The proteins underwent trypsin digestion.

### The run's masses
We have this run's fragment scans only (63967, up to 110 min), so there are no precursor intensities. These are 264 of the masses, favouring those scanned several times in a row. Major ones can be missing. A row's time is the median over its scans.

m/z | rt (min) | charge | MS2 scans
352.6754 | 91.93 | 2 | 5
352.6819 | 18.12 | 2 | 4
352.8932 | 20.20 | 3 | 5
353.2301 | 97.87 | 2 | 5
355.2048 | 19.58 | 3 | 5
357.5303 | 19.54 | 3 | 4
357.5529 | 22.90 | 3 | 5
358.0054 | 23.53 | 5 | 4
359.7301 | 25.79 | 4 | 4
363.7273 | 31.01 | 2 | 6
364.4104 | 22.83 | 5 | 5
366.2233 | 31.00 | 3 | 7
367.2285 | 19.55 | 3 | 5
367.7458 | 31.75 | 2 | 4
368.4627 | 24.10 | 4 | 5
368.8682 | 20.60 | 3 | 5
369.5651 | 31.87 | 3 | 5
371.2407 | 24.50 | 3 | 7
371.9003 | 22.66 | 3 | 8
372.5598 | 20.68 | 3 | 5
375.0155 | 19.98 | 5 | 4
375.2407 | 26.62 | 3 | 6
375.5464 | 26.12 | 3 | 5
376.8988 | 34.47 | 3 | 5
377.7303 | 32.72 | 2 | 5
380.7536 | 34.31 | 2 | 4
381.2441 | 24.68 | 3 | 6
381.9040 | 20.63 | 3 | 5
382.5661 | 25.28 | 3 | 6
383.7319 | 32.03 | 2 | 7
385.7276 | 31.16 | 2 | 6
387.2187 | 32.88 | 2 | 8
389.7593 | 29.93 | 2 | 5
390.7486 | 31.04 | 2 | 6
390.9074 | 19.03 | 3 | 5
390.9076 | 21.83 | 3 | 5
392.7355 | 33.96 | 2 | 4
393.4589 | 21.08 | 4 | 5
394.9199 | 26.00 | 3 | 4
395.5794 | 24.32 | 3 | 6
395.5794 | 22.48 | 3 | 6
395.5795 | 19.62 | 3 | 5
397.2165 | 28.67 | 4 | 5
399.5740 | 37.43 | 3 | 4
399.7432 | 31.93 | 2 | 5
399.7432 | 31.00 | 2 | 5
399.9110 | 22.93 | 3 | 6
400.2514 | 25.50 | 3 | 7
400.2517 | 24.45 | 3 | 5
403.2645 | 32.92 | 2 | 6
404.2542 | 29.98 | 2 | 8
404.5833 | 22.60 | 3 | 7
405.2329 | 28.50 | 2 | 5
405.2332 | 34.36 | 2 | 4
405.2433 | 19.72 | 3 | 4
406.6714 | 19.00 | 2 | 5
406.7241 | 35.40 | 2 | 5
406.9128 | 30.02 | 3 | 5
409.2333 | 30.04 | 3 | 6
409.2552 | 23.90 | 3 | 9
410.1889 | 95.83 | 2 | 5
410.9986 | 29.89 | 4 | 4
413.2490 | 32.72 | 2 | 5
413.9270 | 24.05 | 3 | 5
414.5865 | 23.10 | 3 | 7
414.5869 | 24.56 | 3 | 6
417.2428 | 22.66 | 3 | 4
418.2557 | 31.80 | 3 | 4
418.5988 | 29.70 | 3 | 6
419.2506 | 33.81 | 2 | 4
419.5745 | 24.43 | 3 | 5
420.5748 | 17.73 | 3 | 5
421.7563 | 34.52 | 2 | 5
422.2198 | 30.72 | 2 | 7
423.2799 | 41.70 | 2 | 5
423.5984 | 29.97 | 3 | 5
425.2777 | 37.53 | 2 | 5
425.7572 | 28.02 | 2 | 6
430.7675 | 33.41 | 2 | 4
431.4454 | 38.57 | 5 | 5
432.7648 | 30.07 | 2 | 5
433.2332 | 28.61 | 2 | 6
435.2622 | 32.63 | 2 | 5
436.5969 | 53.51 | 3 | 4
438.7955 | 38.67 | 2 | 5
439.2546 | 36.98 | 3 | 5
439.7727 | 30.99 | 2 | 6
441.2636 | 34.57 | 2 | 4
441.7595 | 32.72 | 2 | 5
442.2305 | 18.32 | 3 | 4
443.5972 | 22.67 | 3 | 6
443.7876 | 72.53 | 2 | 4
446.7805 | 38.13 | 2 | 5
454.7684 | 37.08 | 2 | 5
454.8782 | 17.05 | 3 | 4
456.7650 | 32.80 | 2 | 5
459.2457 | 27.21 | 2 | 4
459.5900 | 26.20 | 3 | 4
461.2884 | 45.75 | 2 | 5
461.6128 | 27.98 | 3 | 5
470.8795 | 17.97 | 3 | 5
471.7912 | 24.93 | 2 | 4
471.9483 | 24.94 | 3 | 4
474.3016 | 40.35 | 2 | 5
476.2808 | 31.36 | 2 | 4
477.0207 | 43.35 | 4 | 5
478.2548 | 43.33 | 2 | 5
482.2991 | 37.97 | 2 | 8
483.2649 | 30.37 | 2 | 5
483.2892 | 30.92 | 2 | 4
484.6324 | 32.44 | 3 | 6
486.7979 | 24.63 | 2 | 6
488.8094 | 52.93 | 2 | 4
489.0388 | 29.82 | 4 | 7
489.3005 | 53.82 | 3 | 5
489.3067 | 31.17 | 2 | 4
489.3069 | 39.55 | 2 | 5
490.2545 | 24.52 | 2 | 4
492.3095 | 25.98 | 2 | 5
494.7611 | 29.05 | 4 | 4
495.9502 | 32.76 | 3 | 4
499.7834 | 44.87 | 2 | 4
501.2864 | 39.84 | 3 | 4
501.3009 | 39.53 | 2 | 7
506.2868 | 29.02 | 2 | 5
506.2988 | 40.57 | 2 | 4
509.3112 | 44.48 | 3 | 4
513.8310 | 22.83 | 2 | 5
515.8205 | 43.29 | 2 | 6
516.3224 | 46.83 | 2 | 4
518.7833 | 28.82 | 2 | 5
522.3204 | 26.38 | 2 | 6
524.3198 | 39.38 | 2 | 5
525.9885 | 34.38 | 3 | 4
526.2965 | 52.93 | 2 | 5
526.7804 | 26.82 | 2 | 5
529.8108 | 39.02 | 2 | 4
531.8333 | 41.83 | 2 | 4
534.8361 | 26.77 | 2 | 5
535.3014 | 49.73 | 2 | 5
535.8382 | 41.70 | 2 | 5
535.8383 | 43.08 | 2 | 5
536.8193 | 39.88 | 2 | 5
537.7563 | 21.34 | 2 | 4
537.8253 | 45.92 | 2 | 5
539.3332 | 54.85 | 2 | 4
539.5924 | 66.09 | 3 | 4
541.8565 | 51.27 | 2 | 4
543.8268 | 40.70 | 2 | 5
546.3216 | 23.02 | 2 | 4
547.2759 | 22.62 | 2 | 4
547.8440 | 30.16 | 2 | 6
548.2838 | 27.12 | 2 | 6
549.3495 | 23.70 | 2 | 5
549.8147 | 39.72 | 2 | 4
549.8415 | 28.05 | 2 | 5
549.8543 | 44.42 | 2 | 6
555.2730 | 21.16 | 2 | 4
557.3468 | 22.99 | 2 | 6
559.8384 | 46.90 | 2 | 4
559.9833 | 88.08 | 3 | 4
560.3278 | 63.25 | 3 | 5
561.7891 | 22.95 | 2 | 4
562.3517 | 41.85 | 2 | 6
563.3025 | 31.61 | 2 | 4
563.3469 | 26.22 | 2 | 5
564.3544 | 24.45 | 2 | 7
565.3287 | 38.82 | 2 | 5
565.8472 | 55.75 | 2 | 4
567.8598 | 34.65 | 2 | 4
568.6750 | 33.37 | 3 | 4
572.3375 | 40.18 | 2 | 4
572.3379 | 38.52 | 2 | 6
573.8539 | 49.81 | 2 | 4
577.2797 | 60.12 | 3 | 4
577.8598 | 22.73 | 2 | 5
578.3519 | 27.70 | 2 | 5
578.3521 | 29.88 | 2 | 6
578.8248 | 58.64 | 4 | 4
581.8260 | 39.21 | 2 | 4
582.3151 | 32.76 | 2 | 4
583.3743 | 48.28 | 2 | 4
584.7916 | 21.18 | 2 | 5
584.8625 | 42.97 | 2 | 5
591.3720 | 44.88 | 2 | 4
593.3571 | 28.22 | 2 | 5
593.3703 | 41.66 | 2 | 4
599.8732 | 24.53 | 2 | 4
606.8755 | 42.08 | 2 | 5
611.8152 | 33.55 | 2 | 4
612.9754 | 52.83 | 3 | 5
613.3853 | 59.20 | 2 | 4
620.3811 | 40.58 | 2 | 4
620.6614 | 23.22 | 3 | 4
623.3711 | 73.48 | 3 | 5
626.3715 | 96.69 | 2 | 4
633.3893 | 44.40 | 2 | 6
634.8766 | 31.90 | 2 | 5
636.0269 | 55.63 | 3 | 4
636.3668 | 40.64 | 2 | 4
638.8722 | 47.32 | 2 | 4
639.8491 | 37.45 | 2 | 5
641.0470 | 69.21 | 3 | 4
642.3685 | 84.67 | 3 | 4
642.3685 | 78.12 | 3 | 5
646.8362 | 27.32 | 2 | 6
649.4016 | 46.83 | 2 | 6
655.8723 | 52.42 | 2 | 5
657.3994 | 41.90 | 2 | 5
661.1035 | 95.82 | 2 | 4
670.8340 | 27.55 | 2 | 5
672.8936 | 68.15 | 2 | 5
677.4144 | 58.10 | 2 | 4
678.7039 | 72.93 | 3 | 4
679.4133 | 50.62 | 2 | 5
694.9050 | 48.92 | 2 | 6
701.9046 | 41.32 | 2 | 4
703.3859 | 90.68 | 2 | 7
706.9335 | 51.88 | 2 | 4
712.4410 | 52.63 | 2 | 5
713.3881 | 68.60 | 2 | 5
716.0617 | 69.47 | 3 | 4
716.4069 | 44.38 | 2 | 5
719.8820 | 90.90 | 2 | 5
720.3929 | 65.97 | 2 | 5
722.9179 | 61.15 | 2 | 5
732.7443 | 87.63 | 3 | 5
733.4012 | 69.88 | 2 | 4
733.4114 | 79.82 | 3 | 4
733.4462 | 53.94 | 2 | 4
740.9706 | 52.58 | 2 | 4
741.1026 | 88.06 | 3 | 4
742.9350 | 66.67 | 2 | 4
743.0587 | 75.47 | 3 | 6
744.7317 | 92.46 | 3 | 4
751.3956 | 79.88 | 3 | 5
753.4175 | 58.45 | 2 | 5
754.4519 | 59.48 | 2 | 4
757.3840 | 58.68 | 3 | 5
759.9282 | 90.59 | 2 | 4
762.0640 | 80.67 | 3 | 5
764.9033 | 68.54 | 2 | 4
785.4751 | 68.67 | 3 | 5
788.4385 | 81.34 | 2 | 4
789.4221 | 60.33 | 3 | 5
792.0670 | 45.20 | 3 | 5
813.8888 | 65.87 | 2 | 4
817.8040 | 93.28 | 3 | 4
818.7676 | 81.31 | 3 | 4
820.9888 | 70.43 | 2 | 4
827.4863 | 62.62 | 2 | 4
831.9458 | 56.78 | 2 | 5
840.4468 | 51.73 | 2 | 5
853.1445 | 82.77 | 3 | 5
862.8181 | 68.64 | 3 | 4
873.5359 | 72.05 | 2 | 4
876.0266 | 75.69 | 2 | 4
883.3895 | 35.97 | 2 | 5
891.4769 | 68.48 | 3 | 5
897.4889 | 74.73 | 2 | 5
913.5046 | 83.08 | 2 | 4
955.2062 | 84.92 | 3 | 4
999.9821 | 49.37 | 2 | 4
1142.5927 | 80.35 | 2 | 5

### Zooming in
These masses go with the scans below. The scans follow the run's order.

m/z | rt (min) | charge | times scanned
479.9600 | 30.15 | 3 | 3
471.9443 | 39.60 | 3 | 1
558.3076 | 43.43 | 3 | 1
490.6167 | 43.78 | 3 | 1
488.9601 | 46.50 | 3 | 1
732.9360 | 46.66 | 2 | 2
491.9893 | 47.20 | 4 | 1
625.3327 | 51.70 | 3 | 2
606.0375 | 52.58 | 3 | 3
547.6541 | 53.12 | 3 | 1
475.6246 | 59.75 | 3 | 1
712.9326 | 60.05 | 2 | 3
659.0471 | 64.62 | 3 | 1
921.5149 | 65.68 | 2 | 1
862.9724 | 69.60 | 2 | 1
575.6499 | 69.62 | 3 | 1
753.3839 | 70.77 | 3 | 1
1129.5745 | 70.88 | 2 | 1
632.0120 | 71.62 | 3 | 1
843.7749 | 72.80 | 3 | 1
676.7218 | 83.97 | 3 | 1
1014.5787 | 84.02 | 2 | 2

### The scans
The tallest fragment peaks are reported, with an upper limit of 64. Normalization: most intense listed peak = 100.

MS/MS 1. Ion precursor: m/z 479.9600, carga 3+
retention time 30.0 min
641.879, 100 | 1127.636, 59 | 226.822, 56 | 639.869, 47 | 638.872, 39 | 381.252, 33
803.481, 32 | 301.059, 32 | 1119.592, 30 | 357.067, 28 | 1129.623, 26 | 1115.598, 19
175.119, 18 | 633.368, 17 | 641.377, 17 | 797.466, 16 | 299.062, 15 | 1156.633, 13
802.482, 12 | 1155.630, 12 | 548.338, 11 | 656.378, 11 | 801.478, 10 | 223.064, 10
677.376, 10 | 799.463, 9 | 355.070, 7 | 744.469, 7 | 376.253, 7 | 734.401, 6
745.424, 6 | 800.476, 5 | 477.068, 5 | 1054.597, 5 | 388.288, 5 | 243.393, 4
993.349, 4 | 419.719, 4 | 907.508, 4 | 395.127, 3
Peak assignments: 175.119 [y1]; 381.252 [y4++]; 376.253 [b1]; 548.338 [b3]; 677.376 [b4]; 734.401 [b5]; 744.469 [y4-NH3]
Proposed sequence: (+304.21)-ATAEGPK(+304.21)R
Reliability: 90%

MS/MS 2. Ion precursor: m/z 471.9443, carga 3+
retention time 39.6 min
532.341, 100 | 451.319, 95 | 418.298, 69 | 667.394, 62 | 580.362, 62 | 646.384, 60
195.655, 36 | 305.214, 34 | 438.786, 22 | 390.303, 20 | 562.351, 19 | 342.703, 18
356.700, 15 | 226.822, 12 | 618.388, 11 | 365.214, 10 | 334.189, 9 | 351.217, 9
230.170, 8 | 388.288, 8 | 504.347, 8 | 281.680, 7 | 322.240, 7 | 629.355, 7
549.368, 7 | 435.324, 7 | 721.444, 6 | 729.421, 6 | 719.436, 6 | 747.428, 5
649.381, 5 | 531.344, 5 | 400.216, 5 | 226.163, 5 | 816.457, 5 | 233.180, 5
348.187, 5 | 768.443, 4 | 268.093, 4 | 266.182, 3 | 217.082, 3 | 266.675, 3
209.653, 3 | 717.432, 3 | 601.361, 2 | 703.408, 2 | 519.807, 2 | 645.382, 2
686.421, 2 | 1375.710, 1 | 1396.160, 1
Peak assignments: 451.319 [y1]; 226.163 [y1++]; 580.362 [y2]; 667.394 [y3]; 768.443 [y4]; 418.298 [b1]; 532.341 [b2]; 646.384 [b3]; 747.428 [b4]; 562.351 [y2-H2O]; 281.680 [y2-H2O++]; 649.381 [y3-H2O]; 629.355 [b3-NH3]; 729.421 [b4-H2O]; 816.457 [b5-H2O]; 390.303 [a1]; 504.347 [a2]; 618.388 [a3]; 719.436 [a4]; 217.082 [internal-SE]; 305.214 [tag ion]
Proposed sequence: (+304.21)-INNTSEK(+304.21)
Reliability: 99%

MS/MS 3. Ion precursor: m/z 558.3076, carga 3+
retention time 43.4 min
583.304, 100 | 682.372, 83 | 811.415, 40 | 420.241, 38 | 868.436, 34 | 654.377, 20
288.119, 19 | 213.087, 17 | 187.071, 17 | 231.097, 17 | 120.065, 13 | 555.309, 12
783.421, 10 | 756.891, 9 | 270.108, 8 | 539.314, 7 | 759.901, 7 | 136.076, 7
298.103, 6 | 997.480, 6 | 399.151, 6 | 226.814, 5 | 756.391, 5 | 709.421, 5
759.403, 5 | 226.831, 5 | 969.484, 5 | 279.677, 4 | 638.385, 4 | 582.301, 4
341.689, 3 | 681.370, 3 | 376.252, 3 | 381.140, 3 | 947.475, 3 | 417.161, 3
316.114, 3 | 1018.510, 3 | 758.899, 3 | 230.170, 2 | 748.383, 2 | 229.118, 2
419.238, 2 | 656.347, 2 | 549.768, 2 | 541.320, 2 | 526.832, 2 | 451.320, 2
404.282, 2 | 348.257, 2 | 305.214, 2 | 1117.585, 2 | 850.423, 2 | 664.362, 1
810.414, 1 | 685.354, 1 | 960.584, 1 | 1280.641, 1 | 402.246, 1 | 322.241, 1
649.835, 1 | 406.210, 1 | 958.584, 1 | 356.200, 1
Peak assignments: 279.677 [y4++]; 376.252 [b1]; 539.314 [b2]; 638.385 [b3]; 709.421 [b4]; 541.320 [y4-NH3]; 656.347 [y5-NH3]; 783.421 [y6-H2O]; 947.475 [y7-NH3]; 1018.510 [y8-NH3]; 1117.585 [y9-NH3]; 1280.641 [y10-NH3]; 348.257 [a1]; 136.076 [imm. Y]; 305.214 [tag ion]
Proposed sequence: (+304.21)-AYVAYQDQVRR
Reliability: 90%

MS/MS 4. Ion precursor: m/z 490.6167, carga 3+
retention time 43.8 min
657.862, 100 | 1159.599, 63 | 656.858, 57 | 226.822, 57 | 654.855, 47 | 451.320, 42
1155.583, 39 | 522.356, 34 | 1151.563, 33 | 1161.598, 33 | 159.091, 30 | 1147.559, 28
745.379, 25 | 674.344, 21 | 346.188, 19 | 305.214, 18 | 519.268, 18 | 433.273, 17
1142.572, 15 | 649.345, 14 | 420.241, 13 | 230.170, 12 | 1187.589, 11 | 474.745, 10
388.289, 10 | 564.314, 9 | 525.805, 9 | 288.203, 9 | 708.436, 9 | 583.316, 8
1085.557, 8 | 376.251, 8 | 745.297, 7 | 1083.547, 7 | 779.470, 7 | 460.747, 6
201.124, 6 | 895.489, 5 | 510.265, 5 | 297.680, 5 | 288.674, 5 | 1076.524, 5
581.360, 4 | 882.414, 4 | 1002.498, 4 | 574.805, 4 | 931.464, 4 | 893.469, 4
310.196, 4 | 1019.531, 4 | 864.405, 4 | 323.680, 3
Peak assignments: 451.320 [y1]; 522.356 [y2]; 708.436 [y3]; 779.470 [y4]; 525.805 [y6++]; 420.241 [b1]; 288.674 [b2++]; 346.188 [b3++]; 474.745 [b5++]; 1019.531 [b6]; 510.265 [b6++]; 674.344 [b3-NH3]; 745.379 [b4-NH3]; 931.464 [b5-NH3]; 1002.498 [b6-NH3]; 159.091 [imm. W]; 305.214 [tag ion]
Proposed sequence: (+304.21)-DRDAWAK(+304.21)
Reliability: 99%

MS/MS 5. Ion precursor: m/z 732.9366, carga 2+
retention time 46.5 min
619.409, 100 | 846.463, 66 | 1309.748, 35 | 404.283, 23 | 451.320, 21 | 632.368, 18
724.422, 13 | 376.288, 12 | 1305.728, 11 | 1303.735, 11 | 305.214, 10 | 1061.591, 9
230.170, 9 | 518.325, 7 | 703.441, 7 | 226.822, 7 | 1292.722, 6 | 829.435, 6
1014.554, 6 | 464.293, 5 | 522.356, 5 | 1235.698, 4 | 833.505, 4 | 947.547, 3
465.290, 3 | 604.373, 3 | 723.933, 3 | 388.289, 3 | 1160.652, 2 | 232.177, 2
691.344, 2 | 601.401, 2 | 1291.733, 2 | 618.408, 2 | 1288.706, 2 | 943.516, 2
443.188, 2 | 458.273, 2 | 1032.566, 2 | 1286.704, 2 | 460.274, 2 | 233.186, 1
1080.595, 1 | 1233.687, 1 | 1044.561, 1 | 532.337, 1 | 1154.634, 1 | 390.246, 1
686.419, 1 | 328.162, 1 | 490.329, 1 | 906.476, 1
Peak assignments: 451.320 [y1]; 522.356 [y2]; 619.409 [y3]; 833.505 [y5]; 947.547 [y6]; 1061.591 [y7]; 404.283 [b1]; 518.325 [b2]; 632.368 [b3]; 846.463 [b5]; 943.516 [b6]; 1014.554 [b7]; 601.401 [y3-H2O]; 1044.561 [y7-NH3]; 829.435 [b5-NH3]; 376.288 [a1]; 490.329 [a2]; 604.373 [a3]; 723.933 [p-H2O++]; 724.422 [p-NH3++]; 328.162 [internal-NNV]; 443.188 [internal-NNVD]; 305.214 [tag ion]
Proposed sequence: (+304.21)-VNNVDPAK(+304.21)
Reliability: 99%

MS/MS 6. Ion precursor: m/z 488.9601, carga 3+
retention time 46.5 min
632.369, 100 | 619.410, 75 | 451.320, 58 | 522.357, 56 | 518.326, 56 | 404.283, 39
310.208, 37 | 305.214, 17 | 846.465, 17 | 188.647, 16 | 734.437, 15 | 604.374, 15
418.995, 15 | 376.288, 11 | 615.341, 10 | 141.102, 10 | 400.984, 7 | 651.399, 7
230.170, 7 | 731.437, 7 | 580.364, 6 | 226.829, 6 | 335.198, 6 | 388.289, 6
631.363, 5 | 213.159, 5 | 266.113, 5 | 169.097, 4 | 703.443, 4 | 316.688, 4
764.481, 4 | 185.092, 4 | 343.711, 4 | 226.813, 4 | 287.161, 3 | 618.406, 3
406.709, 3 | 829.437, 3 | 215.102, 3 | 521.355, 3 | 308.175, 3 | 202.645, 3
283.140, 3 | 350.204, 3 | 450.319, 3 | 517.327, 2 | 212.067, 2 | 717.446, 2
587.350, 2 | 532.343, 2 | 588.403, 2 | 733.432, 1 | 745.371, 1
Same neutral mass as scan 5, at another charge and at about the same time. Shared peaks include scan 5's b1, b2, b3, b5, y1, y2 and y3.
Peak assignments: 451.320 [y1]; 522.357 [y2]; 619.410 [y3]; 310.208 [y3++]; 734.437 [y4]; 404.283 [b1]; 518.326 [b2]; 632.369 [b3]; 731.437 [b4]; 846.465 [b5]; 615.341 [b3-NH3]; 829.437 [b5-NH3]; 376.288 [a1]; 604.374 [a3]; 703.443 [a4]; 141.102 [internal-PA-CO]; 169.097 [internal-PA]; 215.102 [internal-VD]; 305.214 [tag ion]
Proposed sequence: (+304.21)-VNNVDPAK(+304.21)
Reliability: 99%

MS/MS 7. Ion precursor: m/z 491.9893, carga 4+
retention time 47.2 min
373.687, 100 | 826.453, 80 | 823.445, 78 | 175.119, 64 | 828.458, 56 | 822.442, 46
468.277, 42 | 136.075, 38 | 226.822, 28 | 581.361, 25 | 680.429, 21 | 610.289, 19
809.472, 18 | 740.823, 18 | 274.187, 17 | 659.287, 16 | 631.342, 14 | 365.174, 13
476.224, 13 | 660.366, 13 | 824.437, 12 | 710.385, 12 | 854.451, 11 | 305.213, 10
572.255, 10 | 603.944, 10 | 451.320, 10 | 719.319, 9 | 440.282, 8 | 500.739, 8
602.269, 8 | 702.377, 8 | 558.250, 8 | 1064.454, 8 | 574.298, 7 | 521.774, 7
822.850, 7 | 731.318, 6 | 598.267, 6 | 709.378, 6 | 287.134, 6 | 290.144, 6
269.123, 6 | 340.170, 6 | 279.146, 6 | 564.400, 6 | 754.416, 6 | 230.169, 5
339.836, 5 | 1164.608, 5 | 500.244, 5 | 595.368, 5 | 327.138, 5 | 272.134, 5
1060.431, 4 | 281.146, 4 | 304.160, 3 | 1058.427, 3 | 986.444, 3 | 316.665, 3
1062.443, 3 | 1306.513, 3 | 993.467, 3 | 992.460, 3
Peak assignments: 175.119 [y1]; 290.144 [y2]; 476.224 [y3]; 316.665 [y4++]; 373.687 [y5++]; 339.836 [y7+++]; 468.277 [b1]; 631.342 [b2]; 702.377 [b3]; 610.289 [b7++]; 272.134 [y2-H2O]; 365.174 [y5-NH3++]; 500.244 [y7-H2O++]; 500.739 [y7-NH3++]; 558.250 [y8-NH3++]; 659.287 [y10-NH3++]; 740.823 [y11-NH3++]; 440.282 [a1]; 572.255 [internal-DNRW]; 136.075 [imm. Y]; 305.213 [tag ion]; 340.170 [y7+++ iso1]
Proposed sequence: (+304.21)-YYAMDRDNRWDR
Reliability: 99%

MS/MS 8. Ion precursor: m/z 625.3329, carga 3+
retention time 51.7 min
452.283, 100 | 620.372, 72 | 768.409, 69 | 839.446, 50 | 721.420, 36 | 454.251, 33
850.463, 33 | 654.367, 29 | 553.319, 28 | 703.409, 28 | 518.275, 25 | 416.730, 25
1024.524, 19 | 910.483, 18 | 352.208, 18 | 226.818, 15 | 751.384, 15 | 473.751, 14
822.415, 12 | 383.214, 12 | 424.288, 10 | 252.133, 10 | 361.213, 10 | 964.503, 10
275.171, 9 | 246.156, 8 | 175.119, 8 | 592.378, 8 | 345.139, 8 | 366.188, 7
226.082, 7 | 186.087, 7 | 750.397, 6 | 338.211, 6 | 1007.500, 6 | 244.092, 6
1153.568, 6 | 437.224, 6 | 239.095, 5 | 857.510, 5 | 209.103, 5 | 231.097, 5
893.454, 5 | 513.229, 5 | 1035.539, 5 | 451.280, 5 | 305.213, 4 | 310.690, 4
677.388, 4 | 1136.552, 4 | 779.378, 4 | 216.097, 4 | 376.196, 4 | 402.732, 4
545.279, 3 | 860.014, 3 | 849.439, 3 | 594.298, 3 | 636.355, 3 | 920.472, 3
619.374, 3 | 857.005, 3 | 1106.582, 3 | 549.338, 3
Peak assignments: 175.119 [y1]; 246.156 [y2]; 383.214 [y3]; 454.251 [y4]; 553.319 [y5]; 654.367 [y6]; 768.409 [y7]; 839.446 [y8]; 910.483 [y9]; 1024.524 [y10]; 1153.568 [y11]; 452.283 [b1]; 549.338 [b2]; 620.372 [b3]; 721.420 [b4]; 850.463 [b5]; 964.503 [b6]; 1035.539 [b7]; 1106.582 [b8]; 366.188 [y3-NH3]; 437.224 [y4-NH3]; 636.355 [y6-H2O]; 750.397 [y7-H2O]; 751.384 [y7-NH3]; 376.196 [y7-NH3++]; 822.415 [y8-NH3]; 893.454 [y9-NH3]; 1007.500 [y10-NH3]; 1136.552 [y11-NH3]; 703.409 [b4-H2O]; 424.288 [a1]; 592.378 [a3]; 186.087 [internal-NA]; 209.103 [internal-AH]; 216.097 [internal-NT]; 226.082 [internal-EN-H2O]; 231.097 [internal-TE]; 244.092 [internal-EN]; 345.139 [internal-TEN]; 513.229 [internal-PATEN]; 305.213 [tag ion]
Proposed sequence: (+304.21)-FPATENAANTVAHAR
Reliability: 99%

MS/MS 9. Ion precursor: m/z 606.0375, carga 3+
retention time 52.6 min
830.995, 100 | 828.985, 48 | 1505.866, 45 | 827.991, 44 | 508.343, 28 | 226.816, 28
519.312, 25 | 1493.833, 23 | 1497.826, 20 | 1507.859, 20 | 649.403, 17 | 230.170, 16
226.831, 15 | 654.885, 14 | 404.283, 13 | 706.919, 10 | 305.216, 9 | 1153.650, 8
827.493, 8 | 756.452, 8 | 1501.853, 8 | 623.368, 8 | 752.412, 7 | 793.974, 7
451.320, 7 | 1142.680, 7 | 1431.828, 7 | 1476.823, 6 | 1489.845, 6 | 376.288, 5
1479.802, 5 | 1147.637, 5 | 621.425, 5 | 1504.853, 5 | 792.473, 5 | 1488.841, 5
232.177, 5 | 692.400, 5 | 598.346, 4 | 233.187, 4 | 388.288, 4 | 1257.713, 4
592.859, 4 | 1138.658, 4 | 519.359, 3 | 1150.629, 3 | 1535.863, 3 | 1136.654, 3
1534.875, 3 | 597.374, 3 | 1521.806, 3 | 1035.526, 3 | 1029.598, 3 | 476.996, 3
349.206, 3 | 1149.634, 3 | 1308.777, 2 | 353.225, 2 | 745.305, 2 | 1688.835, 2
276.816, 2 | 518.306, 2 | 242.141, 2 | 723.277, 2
Peak assignments: 451.320 [y1]; 508.343 [y2]; 623.368 [y3]; 752.412 [y4]; 592.859 [y5++]; 649.403 [y6++]; 706.919 [y7++]; 404.283 [b1]; 519.312 [b2]; 597.374 [b5++]; 1308.777 [b6]; 654.885 [b6++]; 376.288 [a1]; 305.216 [tag ion]
Proposed sequence: (+304.21)-VDLK(+304.21)EDGK(+304.21)
Reliability: 99%

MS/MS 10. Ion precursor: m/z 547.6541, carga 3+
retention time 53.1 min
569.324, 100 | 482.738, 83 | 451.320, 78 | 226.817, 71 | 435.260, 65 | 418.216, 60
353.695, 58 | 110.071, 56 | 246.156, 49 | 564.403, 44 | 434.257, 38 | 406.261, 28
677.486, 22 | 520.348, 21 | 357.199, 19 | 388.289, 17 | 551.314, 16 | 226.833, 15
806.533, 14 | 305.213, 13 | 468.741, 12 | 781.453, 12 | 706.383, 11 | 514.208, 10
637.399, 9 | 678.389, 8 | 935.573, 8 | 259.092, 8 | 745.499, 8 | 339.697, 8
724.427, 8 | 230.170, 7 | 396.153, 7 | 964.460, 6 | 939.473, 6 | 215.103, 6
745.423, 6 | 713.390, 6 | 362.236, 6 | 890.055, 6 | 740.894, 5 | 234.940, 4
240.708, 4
Peak assignments: 451.320 [y1]; 564.403 [y2]; 677.486 [y3]; 806.533 [y4]; 935.573 [y5]; 406.261 [b1]; 569.324 [b2]; 706.383 [b3]; 353.695 [b3++]; 418.216 [b4++]; 964.460 [b5]; 482.738 [b5++]; 551.314 [b2-H2O]; 678.389 [a3]; 259.092 [internal-EE]; 396.153 [internal-HEE]; 110.071 [imm. H]; 305.213 [tag ion]
Proposed sequence: (+304.21)-TYHEELLK(+304.21)
Reliability: 95%

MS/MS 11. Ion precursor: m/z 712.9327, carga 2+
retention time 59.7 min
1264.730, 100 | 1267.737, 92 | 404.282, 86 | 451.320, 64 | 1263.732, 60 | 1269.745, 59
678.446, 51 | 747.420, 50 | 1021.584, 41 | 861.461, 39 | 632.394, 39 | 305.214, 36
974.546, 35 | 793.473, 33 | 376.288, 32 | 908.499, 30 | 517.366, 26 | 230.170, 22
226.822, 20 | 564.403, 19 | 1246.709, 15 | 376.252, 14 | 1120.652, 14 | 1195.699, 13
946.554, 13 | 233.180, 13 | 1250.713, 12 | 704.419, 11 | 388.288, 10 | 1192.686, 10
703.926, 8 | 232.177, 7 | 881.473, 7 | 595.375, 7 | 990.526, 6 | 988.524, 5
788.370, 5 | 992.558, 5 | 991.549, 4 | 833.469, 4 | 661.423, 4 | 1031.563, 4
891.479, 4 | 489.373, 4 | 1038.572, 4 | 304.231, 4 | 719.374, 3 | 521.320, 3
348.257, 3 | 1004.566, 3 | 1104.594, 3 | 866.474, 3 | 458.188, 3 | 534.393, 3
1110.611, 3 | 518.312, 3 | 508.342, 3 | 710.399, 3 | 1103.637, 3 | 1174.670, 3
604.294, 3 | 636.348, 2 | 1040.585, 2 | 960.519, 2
Peak assignments: 451.320 [y1]; 564.403 [y2]; 678.446 [y3]; 793.473 [y4]; 908.499 [y5]; 1021.584 [y6]; 404.282 [b1]; 517.366 [b2]; 632.394 [b3]; 747.420 [b4]; 861.461 [b5]; 974.546 [b6]; 661.423 [y3-NH3]; 891.479 [y5-NH3]; 1004.566 [y6-NH3]; 376.288 [a1]; 489.373 [a2]; 833.469 [a5]; 946.554 [a6]; 703.926 [p-H2O++]; 704.419 [p-NH3++]; 458.188 [internal-IDDN]; 305.214 [tag ion]
Proposed sequence: (+304.21)-VIDDNLK(+304.21)
Reliability: 99%

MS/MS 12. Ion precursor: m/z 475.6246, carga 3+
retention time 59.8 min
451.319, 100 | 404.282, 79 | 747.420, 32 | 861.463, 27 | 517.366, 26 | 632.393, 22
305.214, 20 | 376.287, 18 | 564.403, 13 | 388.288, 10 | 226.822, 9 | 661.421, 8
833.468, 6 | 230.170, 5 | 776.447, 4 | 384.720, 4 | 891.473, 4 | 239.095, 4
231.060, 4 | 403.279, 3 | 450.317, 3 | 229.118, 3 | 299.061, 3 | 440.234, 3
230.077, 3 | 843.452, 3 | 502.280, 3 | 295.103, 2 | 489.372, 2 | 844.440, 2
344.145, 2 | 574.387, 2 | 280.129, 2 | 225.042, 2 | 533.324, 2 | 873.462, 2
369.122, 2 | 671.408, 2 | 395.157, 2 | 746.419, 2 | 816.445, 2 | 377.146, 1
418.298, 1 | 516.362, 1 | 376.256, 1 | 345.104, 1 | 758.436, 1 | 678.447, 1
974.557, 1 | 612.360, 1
The same neutral mass as scan 11, at another charge and at about the same time. Recurring here: scan 11's b1, b2, b3, b4, b5, y1, y2 and y3.
Peak assignments: 451.319 [y1]; 564.403 [y2]; 678.447 [y3]; 404.282 [b1]; 517.366 [b2]; 632.393 [b3]; 747.420 [b4]; 861.463 [b5]; 661.421 [y3-NH3]; 776.447 [y4-NH3]; 891.473 [y5-NH3]; 843.452 [b5-H2O]; 844.440 [b5-NH3]; 376.287 [a1]; 489.372 [a2]; 833.468 [a5]; 229.118 [internal-ID]; 230.077 [internal-DN]; 231.060 [internal-DD]; 344.145 [internal-IDD]; 345.104 [internal-DDN]; 305.214 [tag ion]
Proposed sequence: (+304.21)-VIDDNLK(+304.21)
Reliability: 98%

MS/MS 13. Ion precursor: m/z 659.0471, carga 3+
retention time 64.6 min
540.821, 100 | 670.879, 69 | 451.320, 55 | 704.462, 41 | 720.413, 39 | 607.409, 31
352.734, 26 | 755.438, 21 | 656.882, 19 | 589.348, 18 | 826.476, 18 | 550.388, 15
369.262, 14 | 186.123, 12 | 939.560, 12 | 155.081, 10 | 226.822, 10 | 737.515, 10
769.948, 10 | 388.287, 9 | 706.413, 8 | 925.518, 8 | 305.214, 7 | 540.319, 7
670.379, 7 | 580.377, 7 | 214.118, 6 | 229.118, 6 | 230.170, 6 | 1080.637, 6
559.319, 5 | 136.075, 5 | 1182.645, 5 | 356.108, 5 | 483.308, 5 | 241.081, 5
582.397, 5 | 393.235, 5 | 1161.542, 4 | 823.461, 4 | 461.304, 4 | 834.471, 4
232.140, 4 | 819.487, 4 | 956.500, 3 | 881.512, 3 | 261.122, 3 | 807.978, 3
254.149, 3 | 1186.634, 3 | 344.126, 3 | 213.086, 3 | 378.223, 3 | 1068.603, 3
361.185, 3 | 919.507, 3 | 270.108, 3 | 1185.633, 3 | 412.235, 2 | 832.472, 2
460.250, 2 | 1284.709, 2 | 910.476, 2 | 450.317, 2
Peak assignments: 232.140 [y2]; 460.250 [y4]; 559.319 [y5]; 755.438 [y7]; 378.223 [y7++]; 826.476 [y8]; 939.560 [y9]; 1068.603 [y10]; 1182.645 [y11]; 881.512 [y13++]; 214.118 [b2]; 361.185 [b3]; 807.978 [b12++]; 186.123 [a2]; 305.214 [tag ion]
Proposed sequence: NVFK(+304.21)NEIAPVVVEGR
Reliability: 90%

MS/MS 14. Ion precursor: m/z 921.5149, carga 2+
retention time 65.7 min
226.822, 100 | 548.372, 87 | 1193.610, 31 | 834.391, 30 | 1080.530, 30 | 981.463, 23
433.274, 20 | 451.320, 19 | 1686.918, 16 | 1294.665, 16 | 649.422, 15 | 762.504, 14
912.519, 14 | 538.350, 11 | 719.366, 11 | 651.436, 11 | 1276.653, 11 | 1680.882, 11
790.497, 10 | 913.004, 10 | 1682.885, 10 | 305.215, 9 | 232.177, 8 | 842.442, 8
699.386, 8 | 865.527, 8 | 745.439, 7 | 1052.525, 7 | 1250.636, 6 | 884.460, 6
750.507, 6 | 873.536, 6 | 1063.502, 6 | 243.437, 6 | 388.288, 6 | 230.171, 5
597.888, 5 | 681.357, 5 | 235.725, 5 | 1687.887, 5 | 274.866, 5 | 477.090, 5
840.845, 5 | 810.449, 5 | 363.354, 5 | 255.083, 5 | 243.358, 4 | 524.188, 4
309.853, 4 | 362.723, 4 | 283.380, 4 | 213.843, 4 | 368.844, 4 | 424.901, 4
Peak assignments: 451.320 [y1]; 548.372 [y2]; 649.422 [y3]; 762.504 [y4]; 433.274 [b1]; 719.366 [b4]; 834.391 [b5]; 981.463 [b6]; 1080.530 [b7]; 1193.610 [b8]; 1294.665 [b9]; 1063.502 [b7-NH3]; 1276.653 [b9-H2O]; 912.519 [p-H2O++]; 913.004 [p-NH3++]; 305.215 [tag ion]
Proposed sequence: (+304.21)-QNGDDFVLTPK(+304.21)
Reliability: 99%

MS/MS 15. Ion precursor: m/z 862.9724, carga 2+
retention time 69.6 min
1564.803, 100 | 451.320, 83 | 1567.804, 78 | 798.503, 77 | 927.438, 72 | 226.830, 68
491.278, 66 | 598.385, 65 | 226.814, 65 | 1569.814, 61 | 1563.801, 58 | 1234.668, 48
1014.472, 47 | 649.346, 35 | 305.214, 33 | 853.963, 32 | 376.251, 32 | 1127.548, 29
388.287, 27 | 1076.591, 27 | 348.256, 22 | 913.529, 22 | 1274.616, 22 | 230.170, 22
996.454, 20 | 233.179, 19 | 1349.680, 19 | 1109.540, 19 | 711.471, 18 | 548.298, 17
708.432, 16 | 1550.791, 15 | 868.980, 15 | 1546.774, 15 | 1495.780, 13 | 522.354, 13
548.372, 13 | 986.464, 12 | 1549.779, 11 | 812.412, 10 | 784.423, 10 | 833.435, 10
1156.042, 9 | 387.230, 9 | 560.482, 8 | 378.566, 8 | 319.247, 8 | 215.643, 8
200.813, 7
Peak assignments: 451.320 [y1]; 598.385 [y2]; 711.471 [y3]; 798.503 [y4]; 913.529 [y5]; 1076.591 [y6]; 1234.668 [y8]; 1349.680 [y9]; 376.251 [b1]; 491.278 [b2]; 548.298 [b3]; 649.346 [b4]; 812.412 [b5]; 927.438 [b6]; 1014.472 [b7]; 1127.548 [b8]; 1274.616 [b9]; 996.454 [b7-H2O]; 1109.540 [b8-H2O]; 348.256 [a1]; 853.963 [p-H2O++]; 305.214 [tag ion]
Proposed sequence: (+304.21)-ADGTYDSIFK(+304.21)
Reliability: 99%

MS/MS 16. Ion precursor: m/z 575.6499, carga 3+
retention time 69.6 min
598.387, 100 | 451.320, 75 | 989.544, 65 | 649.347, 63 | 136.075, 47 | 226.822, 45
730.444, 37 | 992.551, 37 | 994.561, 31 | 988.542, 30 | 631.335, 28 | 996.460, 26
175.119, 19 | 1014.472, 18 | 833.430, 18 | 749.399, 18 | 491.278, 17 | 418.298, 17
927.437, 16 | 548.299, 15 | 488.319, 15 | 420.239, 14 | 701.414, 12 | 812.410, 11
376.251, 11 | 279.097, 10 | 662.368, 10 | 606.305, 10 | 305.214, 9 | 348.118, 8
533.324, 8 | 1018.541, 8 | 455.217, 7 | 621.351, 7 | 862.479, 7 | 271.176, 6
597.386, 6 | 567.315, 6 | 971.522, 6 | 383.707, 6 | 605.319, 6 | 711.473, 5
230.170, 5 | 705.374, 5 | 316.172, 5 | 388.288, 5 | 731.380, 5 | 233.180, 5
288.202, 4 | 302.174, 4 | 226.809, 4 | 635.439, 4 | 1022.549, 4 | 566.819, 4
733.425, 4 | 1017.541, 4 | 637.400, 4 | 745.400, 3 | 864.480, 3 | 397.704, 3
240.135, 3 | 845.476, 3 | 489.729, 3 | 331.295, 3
The same neutral mass as scan 15, in a different charge state and at about the same time. Shared peaks include scan 15's b3, b4, b5, b6, b7, y1, y2 and y3.
Peak assignments: 451.320 [y1]; 598.387 [y2]; 711.473 [y3]; 376.251 [b1]; 491.278 [b2]; 548.299 [b3]; 649.347 [b4]; 812.410 [b5]; 927.437 [b6]; 1014.472 [b7]; 631.335 [b4-H2O]; 996.460 [b7-H2O]; 621.351 [a4]; 279.097 [internal-YD]; 136.075 [imm. Y]; 305.214 [tag ion]
Proposed sequence: (+304.21)-ADGTYDSIFK(+304.21)
Reliability: 99%

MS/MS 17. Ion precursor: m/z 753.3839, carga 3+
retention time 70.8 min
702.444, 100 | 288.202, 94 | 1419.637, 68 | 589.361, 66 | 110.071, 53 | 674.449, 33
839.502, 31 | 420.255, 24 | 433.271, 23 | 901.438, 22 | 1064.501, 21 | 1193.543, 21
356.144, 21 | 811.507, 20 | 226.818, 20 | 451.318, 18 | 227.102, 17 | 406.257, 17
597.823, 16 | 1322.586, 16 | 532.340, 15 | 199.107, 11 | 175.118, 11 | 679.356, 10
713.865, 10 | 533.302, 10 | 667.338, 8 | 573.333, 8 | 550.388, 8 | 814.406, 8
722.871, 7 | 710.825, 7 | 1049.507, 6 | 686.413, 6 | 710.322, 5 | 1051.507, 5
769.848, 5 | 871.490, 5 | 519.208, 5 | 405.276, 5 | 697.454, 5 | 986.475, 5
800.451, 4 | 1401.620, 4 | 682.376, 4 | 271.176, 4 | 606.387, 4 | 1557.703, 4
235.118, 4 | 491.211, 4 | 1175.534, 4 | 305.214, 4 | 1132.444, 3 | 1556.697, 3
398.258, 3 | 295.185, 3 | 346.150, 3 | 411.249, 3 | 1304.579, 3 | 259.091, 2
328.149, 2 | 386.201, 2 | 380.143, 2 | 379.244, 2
Peak assignments: 175.118 [y1]; 288.202 [y2]; 667.338 [y5]; 814.406 [y6]; 901.438 [y7]; 1064.501 [y8]; 1193.543 [y9]; 1322.586 [y10]; 1419.637 [y11]; 710.322 [y11++]; 1556.697 [y12]; 433.271 [b1]; 532.340 [b2]; 589.361 [b3]; 702.444 [b4]; 839.502 [b5]; 420.255 [b5++]; 533.302 [b7++]; 597.823 [b8++]; 679.356 [b9++]; 722.871 [b10++]; 271.176 [y2-NH3]; 386.201 [y3-NH3]; 1175.534 [y9-H2O]; 1304.579 [y10-H2O]; 1401.620 [y11-H2O]; 769.848 [y12-H2O++]; 411.249 [b5-H2O++]; 713.865 [b10-H2O++]; 405.276 [a1]; 674.449 [a4]; 811.507 [a5]; 199.107 [internal-PE-CO]; 227.102 [internal-PE]; 235.118 [internal-HP]; 259.091 [internal-EE]; 356.144 [internal-PEE]; 380.143 [internal-EYS]; 519.208 [internal-PEEY]; 110.071 [imm. H]; 305.214 [tag ion]; 710.825 [y11++ iso1]; 1557.703 [y12 iso1]
Proposed sequence: (+304.21)-QVGLHPEEYSFYTDLR
Reliability: 99%

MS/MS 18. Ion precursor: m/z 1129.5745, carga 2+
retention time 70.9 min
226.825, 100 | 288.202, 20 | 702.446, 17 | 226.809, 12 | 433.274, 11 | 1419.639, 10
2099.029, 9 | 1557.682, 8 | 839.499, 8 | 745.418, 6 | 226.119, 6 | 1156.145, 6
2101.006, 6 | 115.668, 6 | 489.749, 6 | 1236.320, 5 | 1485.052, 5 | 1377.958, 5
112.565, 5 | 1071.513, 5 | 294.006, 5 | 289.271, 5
The same neutral mass as scan 17, in a different charge state and at about the same time. Shared peaks include scan 17's b1, b4, b5, y2 and y11.
Peak assignments: 288.202 [y2]; 1419.639 [y11]; 433.274 [b1]; 702.446 [b4]; 839.499 [b5]
Proposed sequence: (+304.21)-QVGLHPEEYSFYTDLR
Reliability: 90%

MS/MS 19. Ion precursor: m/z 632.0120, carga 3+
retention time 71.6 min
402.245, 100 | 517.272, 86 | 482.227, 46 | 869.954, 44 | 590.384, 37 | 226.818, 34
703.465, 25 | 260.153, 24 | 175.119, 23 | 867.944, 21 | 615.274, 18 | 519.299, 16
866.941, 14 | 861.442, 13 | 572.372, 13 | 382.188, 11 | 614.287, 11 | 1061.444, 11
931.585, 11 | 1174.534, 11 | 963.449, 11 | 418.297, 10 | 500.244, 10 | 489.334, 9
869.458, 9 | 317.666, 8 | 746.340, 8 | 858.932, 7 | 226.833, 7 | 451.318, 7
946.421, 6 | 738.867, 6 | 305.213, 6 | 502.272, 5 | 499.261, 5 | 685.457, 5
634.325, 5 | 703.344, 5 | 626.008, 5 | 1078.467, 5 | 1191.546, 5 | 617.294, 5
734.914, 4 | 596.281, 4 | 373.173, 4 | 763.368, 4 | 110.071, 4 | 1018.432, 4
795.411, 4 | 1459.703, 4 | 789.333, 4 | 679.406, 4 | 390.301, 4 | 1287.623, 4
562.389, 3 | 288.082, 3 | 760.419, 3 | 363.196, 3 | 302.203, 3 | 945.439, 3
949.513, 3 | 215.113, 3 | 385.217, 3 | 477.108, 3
Peak assignments: 175.119 [y1]; 519.299 [y4]; 260.153 [y4++]; 634.325 [y5]; 317.666 [y5++]; 763.368 [y6]; 382.188 [y6++]; 963.449 [y8]; 482.227 [y8++]; 1078.467 [y9]; 1191.546 [y10]; 596.281 [y10++]; 703.344 [y12++]; 738.867 [y13++]; 418.297 [b1]; 489.334 [b2]; 590.384 [b3]; 703.465 [b4]; 502.272 [y4-NH3]; 617.294 [y5-NH3]; 746.340 [y6-NH3]; 945.439 [y8-H2O]; 946.421 [y8-NH3]; 1061.444 [y9-NH3]; 1174.534 [y10-NH3]; 1287.623 [y11-NH3]; 1459.703 [y13-NH3]; 572.372 [b3-H2O]; 685.457 [b4-H2O]; 390.301 [a1]; 562.389 [a3]; 626.008 [p-H2O+++]; 305.213 [tag ion]
Proposed sequence: (+304.21)-LATIIDAEEDSTRR
Reliability: 99%

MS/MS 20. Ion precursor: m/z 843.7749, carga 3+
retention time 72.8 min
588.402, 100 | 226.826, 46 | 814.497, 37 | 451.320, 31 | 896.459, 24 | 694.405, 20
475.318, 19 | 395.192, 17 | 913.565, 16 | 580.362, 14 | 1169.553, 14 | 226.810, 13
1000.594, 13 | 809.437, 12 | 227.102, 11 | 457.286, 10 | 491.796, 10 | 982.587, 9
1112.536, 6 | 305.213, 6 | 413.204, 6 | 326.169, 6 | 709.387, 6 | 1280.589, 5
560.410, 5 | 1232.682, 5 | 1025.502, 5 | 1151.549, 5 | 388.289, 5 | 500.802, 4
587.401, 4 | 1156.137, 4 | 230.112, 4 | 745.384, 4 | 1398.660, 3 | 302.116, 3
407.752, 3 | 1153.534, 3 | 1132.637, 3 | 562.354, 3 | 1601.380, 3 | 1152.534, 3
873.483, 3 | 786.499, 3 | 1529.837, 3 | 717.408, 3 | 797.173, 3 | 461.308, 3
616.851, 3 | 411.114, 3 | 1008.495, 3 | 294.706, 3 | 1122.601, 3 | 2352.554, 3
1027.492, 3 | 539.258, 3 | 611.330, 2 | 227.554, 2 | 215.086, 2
Peak assignments: 451.320 [y1]; 580.362 [y2]; 694.405 [y3]; 809.437 [y4]; 896.459 [y5]; 1025.502 [y6]; 1112.536 [y7]; 1169.553 [y8]; 1398.660 [y10]; 475.318 [b2]; 588.402 [b3]; 814.497 [b5]; 913.565 [b6]; 1000.594 [b7]; 1232.682 [b9]; 562.354 [y2-H2O]; 1151.549 [y8-H2O]; 1152.534 [y8-NH3]; 1280.589 [y9-NH3]; 982.587 [b7-H2O]; 560.410 [a3]; 786.499 [a5]; 227.102 [internal-PE]; 230.112 [internal-TQ]; 326.169 [internal-PEV]; 413.204 [internal-PEVS]; 305.213 [tag ion]; 1153.534 [y8-NH3 iso1]
Proposed sequence: (+304.21)-GLLPEVSMTQGSESDNEK(+304.21)
Reliability: 99%

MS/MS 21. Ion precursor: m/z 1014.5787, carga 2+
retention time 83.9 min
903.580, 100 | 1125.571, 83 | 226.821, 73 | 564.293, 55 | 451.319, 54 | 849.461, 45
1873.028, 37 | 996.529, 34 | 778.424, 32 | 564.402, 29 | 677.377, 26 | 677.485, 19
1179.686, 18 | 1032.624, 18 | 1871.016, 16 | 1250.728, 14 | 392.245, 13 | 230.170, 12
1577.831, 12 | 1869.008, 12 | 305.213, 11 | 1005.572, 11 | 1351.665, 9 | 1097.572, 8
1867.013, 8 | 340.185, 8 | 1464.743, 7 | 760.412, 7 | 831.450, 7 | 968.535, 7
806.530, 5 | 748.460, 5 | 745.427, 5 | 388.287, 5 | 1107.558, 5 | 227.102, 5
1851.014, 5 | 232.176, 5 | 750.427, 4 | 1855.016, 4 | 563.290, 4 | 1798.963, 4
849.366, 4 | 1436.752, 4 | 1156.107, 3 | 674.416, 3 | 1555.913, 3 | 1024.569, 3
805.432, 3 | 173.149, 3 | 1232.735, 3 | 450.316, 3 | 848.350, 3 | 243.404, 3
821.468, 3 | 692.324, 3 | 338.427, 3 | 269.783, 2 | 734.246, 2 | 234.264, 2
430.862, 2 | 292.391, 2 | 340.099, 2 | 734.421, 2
Peak assignments: 451.319 [y1]; 564.402 [y2]; 677.485 [y3]; 806.530 [y4]; 903.580 [y5]; 1032.624 [y6]; 1179.686 [y7]; 1250.728 [y8]; 392.245 [b1]; 564.293 [b3]; 677.377 [b4]; 778.424 [b5]; 849.461 [b6]; 996.529 [b7]; 1125.571 [b8]; 1351.665 [b10]; 1464.743 [b11]; 1577.831 [b12]; 760.412 [b5-H2O]; 831.450 [b6-H2O]; 1107.558 [b8-H2O]; 750.427 [a5]; 821.468 [a6]; 968.535 [a7]; 1097.572 [a8]; 1436.752 [a11]; 1005.572 [p-H2O++]; 227.102 [internal-EP]; 340.185 [internal-PEL]; 305.213 [tag ion]
Proposed sequence: (+304.21)-SGDLTAFEPELLK(+304.21)
Reliability: 99%

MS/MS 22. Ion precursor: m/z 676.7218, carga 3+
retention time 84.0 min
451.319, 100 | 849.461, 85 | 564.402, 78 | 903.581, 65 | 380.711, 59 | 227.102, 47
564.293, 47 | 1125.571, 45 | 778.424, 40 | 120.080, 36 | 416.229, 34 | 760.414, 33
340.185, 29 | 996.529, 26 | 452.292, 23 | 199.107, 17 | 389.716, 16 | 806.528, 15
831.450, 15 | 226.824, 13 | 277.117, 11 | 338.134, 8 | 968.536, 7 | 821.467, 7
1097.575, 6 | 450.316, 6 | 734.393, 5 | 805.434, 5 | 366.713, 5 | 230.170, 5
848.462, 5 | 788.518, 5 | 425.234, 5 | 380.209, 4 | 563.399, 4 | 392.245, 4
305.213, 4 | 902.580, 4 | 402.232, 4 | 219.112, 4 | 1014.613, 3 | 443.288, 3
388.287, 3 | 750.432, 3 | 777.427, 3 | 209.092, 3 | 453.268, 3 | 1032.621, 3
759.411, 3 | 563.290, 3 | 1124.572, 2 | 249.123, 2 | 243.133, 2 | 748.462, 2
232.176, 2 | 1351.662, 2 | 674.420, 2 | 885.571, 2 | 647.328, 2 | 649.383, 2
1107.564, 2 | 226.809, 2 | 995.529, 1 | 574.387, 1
Same neutral mass as scan 21, in a different charge state and at about the same time. The peaks in common include scan 21's b7, b8, b10, y1, y2, y4, y5 and y6.
Peak assignments: 451.319 [y1]; 564.402 [y2]; 806.528 [y4]; 903.581 [y5]; 452.292 [y5++]; 1032.621 [y6]; 392.245 [b1]; 564.293 [b3]; 778.424 [b5]; 849.461 [b6]; 996.529 [b7]; 1125.571 [b8]; 1351.662 [b10]; 788.518 [y4-H2O]; 885.571 [y5-H2O]; 443.288 [y5-H2O++]; 1014.613 [y6-H2O]; 760.414 [b5-H2O]; 831.450 [b6-H2O]; 1107.564 [b8-H2O]; 750.432 [a5]; 821.467 [a6]; 968.536 [a7]; 1097.575 [a8]; 199.107 [internal-EP-CO]; 209.092 [internal-EP-H2O]; 219.112 [internal-AF]; 227.102 [internal-EP]; 243.133 [internal-EL]; 249.123 [internal-FE-CO]; 277.117 [internal-FE]; 340.185 [internal-PEL]; 453.268 [internal-PELL]; 120.080 [imm. F]; 305.213 [tag ion]
Proposed sequence: (+304.21)-SGDLTAFEPELLK(+304.21)
Reliability: 99%

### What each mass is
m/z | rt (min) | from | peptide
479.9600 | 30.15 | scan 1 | (+304.21)-ATAEGPK(+304.21)R
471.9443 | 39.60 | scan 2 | (+304.21)-INNTSEK(+304.21)
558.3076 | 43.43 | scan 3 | (+304.21)-AYVAYQDQVRR
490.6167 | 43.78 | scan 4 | (+304.21)-DRDAWAK(+304.21)
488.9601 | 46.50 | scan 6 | (+304.21)-VNNVDPAK(+304.21)
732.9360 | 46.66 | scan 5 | (+304.21)-VNNVDPAK(+304.21)
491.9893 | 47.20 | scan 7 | (+304.21)-YYAMDRDNRWDR
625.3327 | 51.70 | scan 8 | (+304.21)-FPATENAANTVAHAR
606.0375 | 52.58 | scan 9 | (+304.21)-VDLK(+304.21)EDGK(+304.21)
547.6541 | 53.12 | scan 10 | (+304.21)-TYHEELLK(+304.21)
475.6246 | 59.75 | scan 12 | (+304.21)-VIDDNLK(+304.21)
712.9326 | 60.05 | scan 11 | (+304.21)-VIDDNLK(+304.21)
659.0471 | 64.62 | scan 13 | NVFK(+304.21)NEIAPVVVEGR
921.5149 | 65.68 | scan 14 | (+304.21)-QNGDDFVLTPK(+304.21)
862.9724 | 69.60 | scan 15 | (+304.21)-ADGTYDSIFK(+304.21)
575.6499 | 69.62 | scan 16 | (+304.21)-ADGTYDSIFK(+304.21)
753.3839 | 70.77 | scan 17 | (+304.21)-QVGLHPEEYSFYTDLR
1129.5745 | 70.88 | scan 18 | (+304.21)-QVGLHPEEYSFYTDLR
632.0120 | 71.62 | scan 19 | (+304.21)-LATIIDAEEDSTRR
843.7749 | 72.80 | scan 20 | (+304.21)-GLLPEVSMTQGSESDNEK(+304.21)
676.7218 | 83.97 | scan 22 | (+304.21)-SGDLTAFEPELLK(+304.21)
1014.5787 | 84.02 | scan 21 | (+304.21)-SGDLTAFEPELLK(+304.21)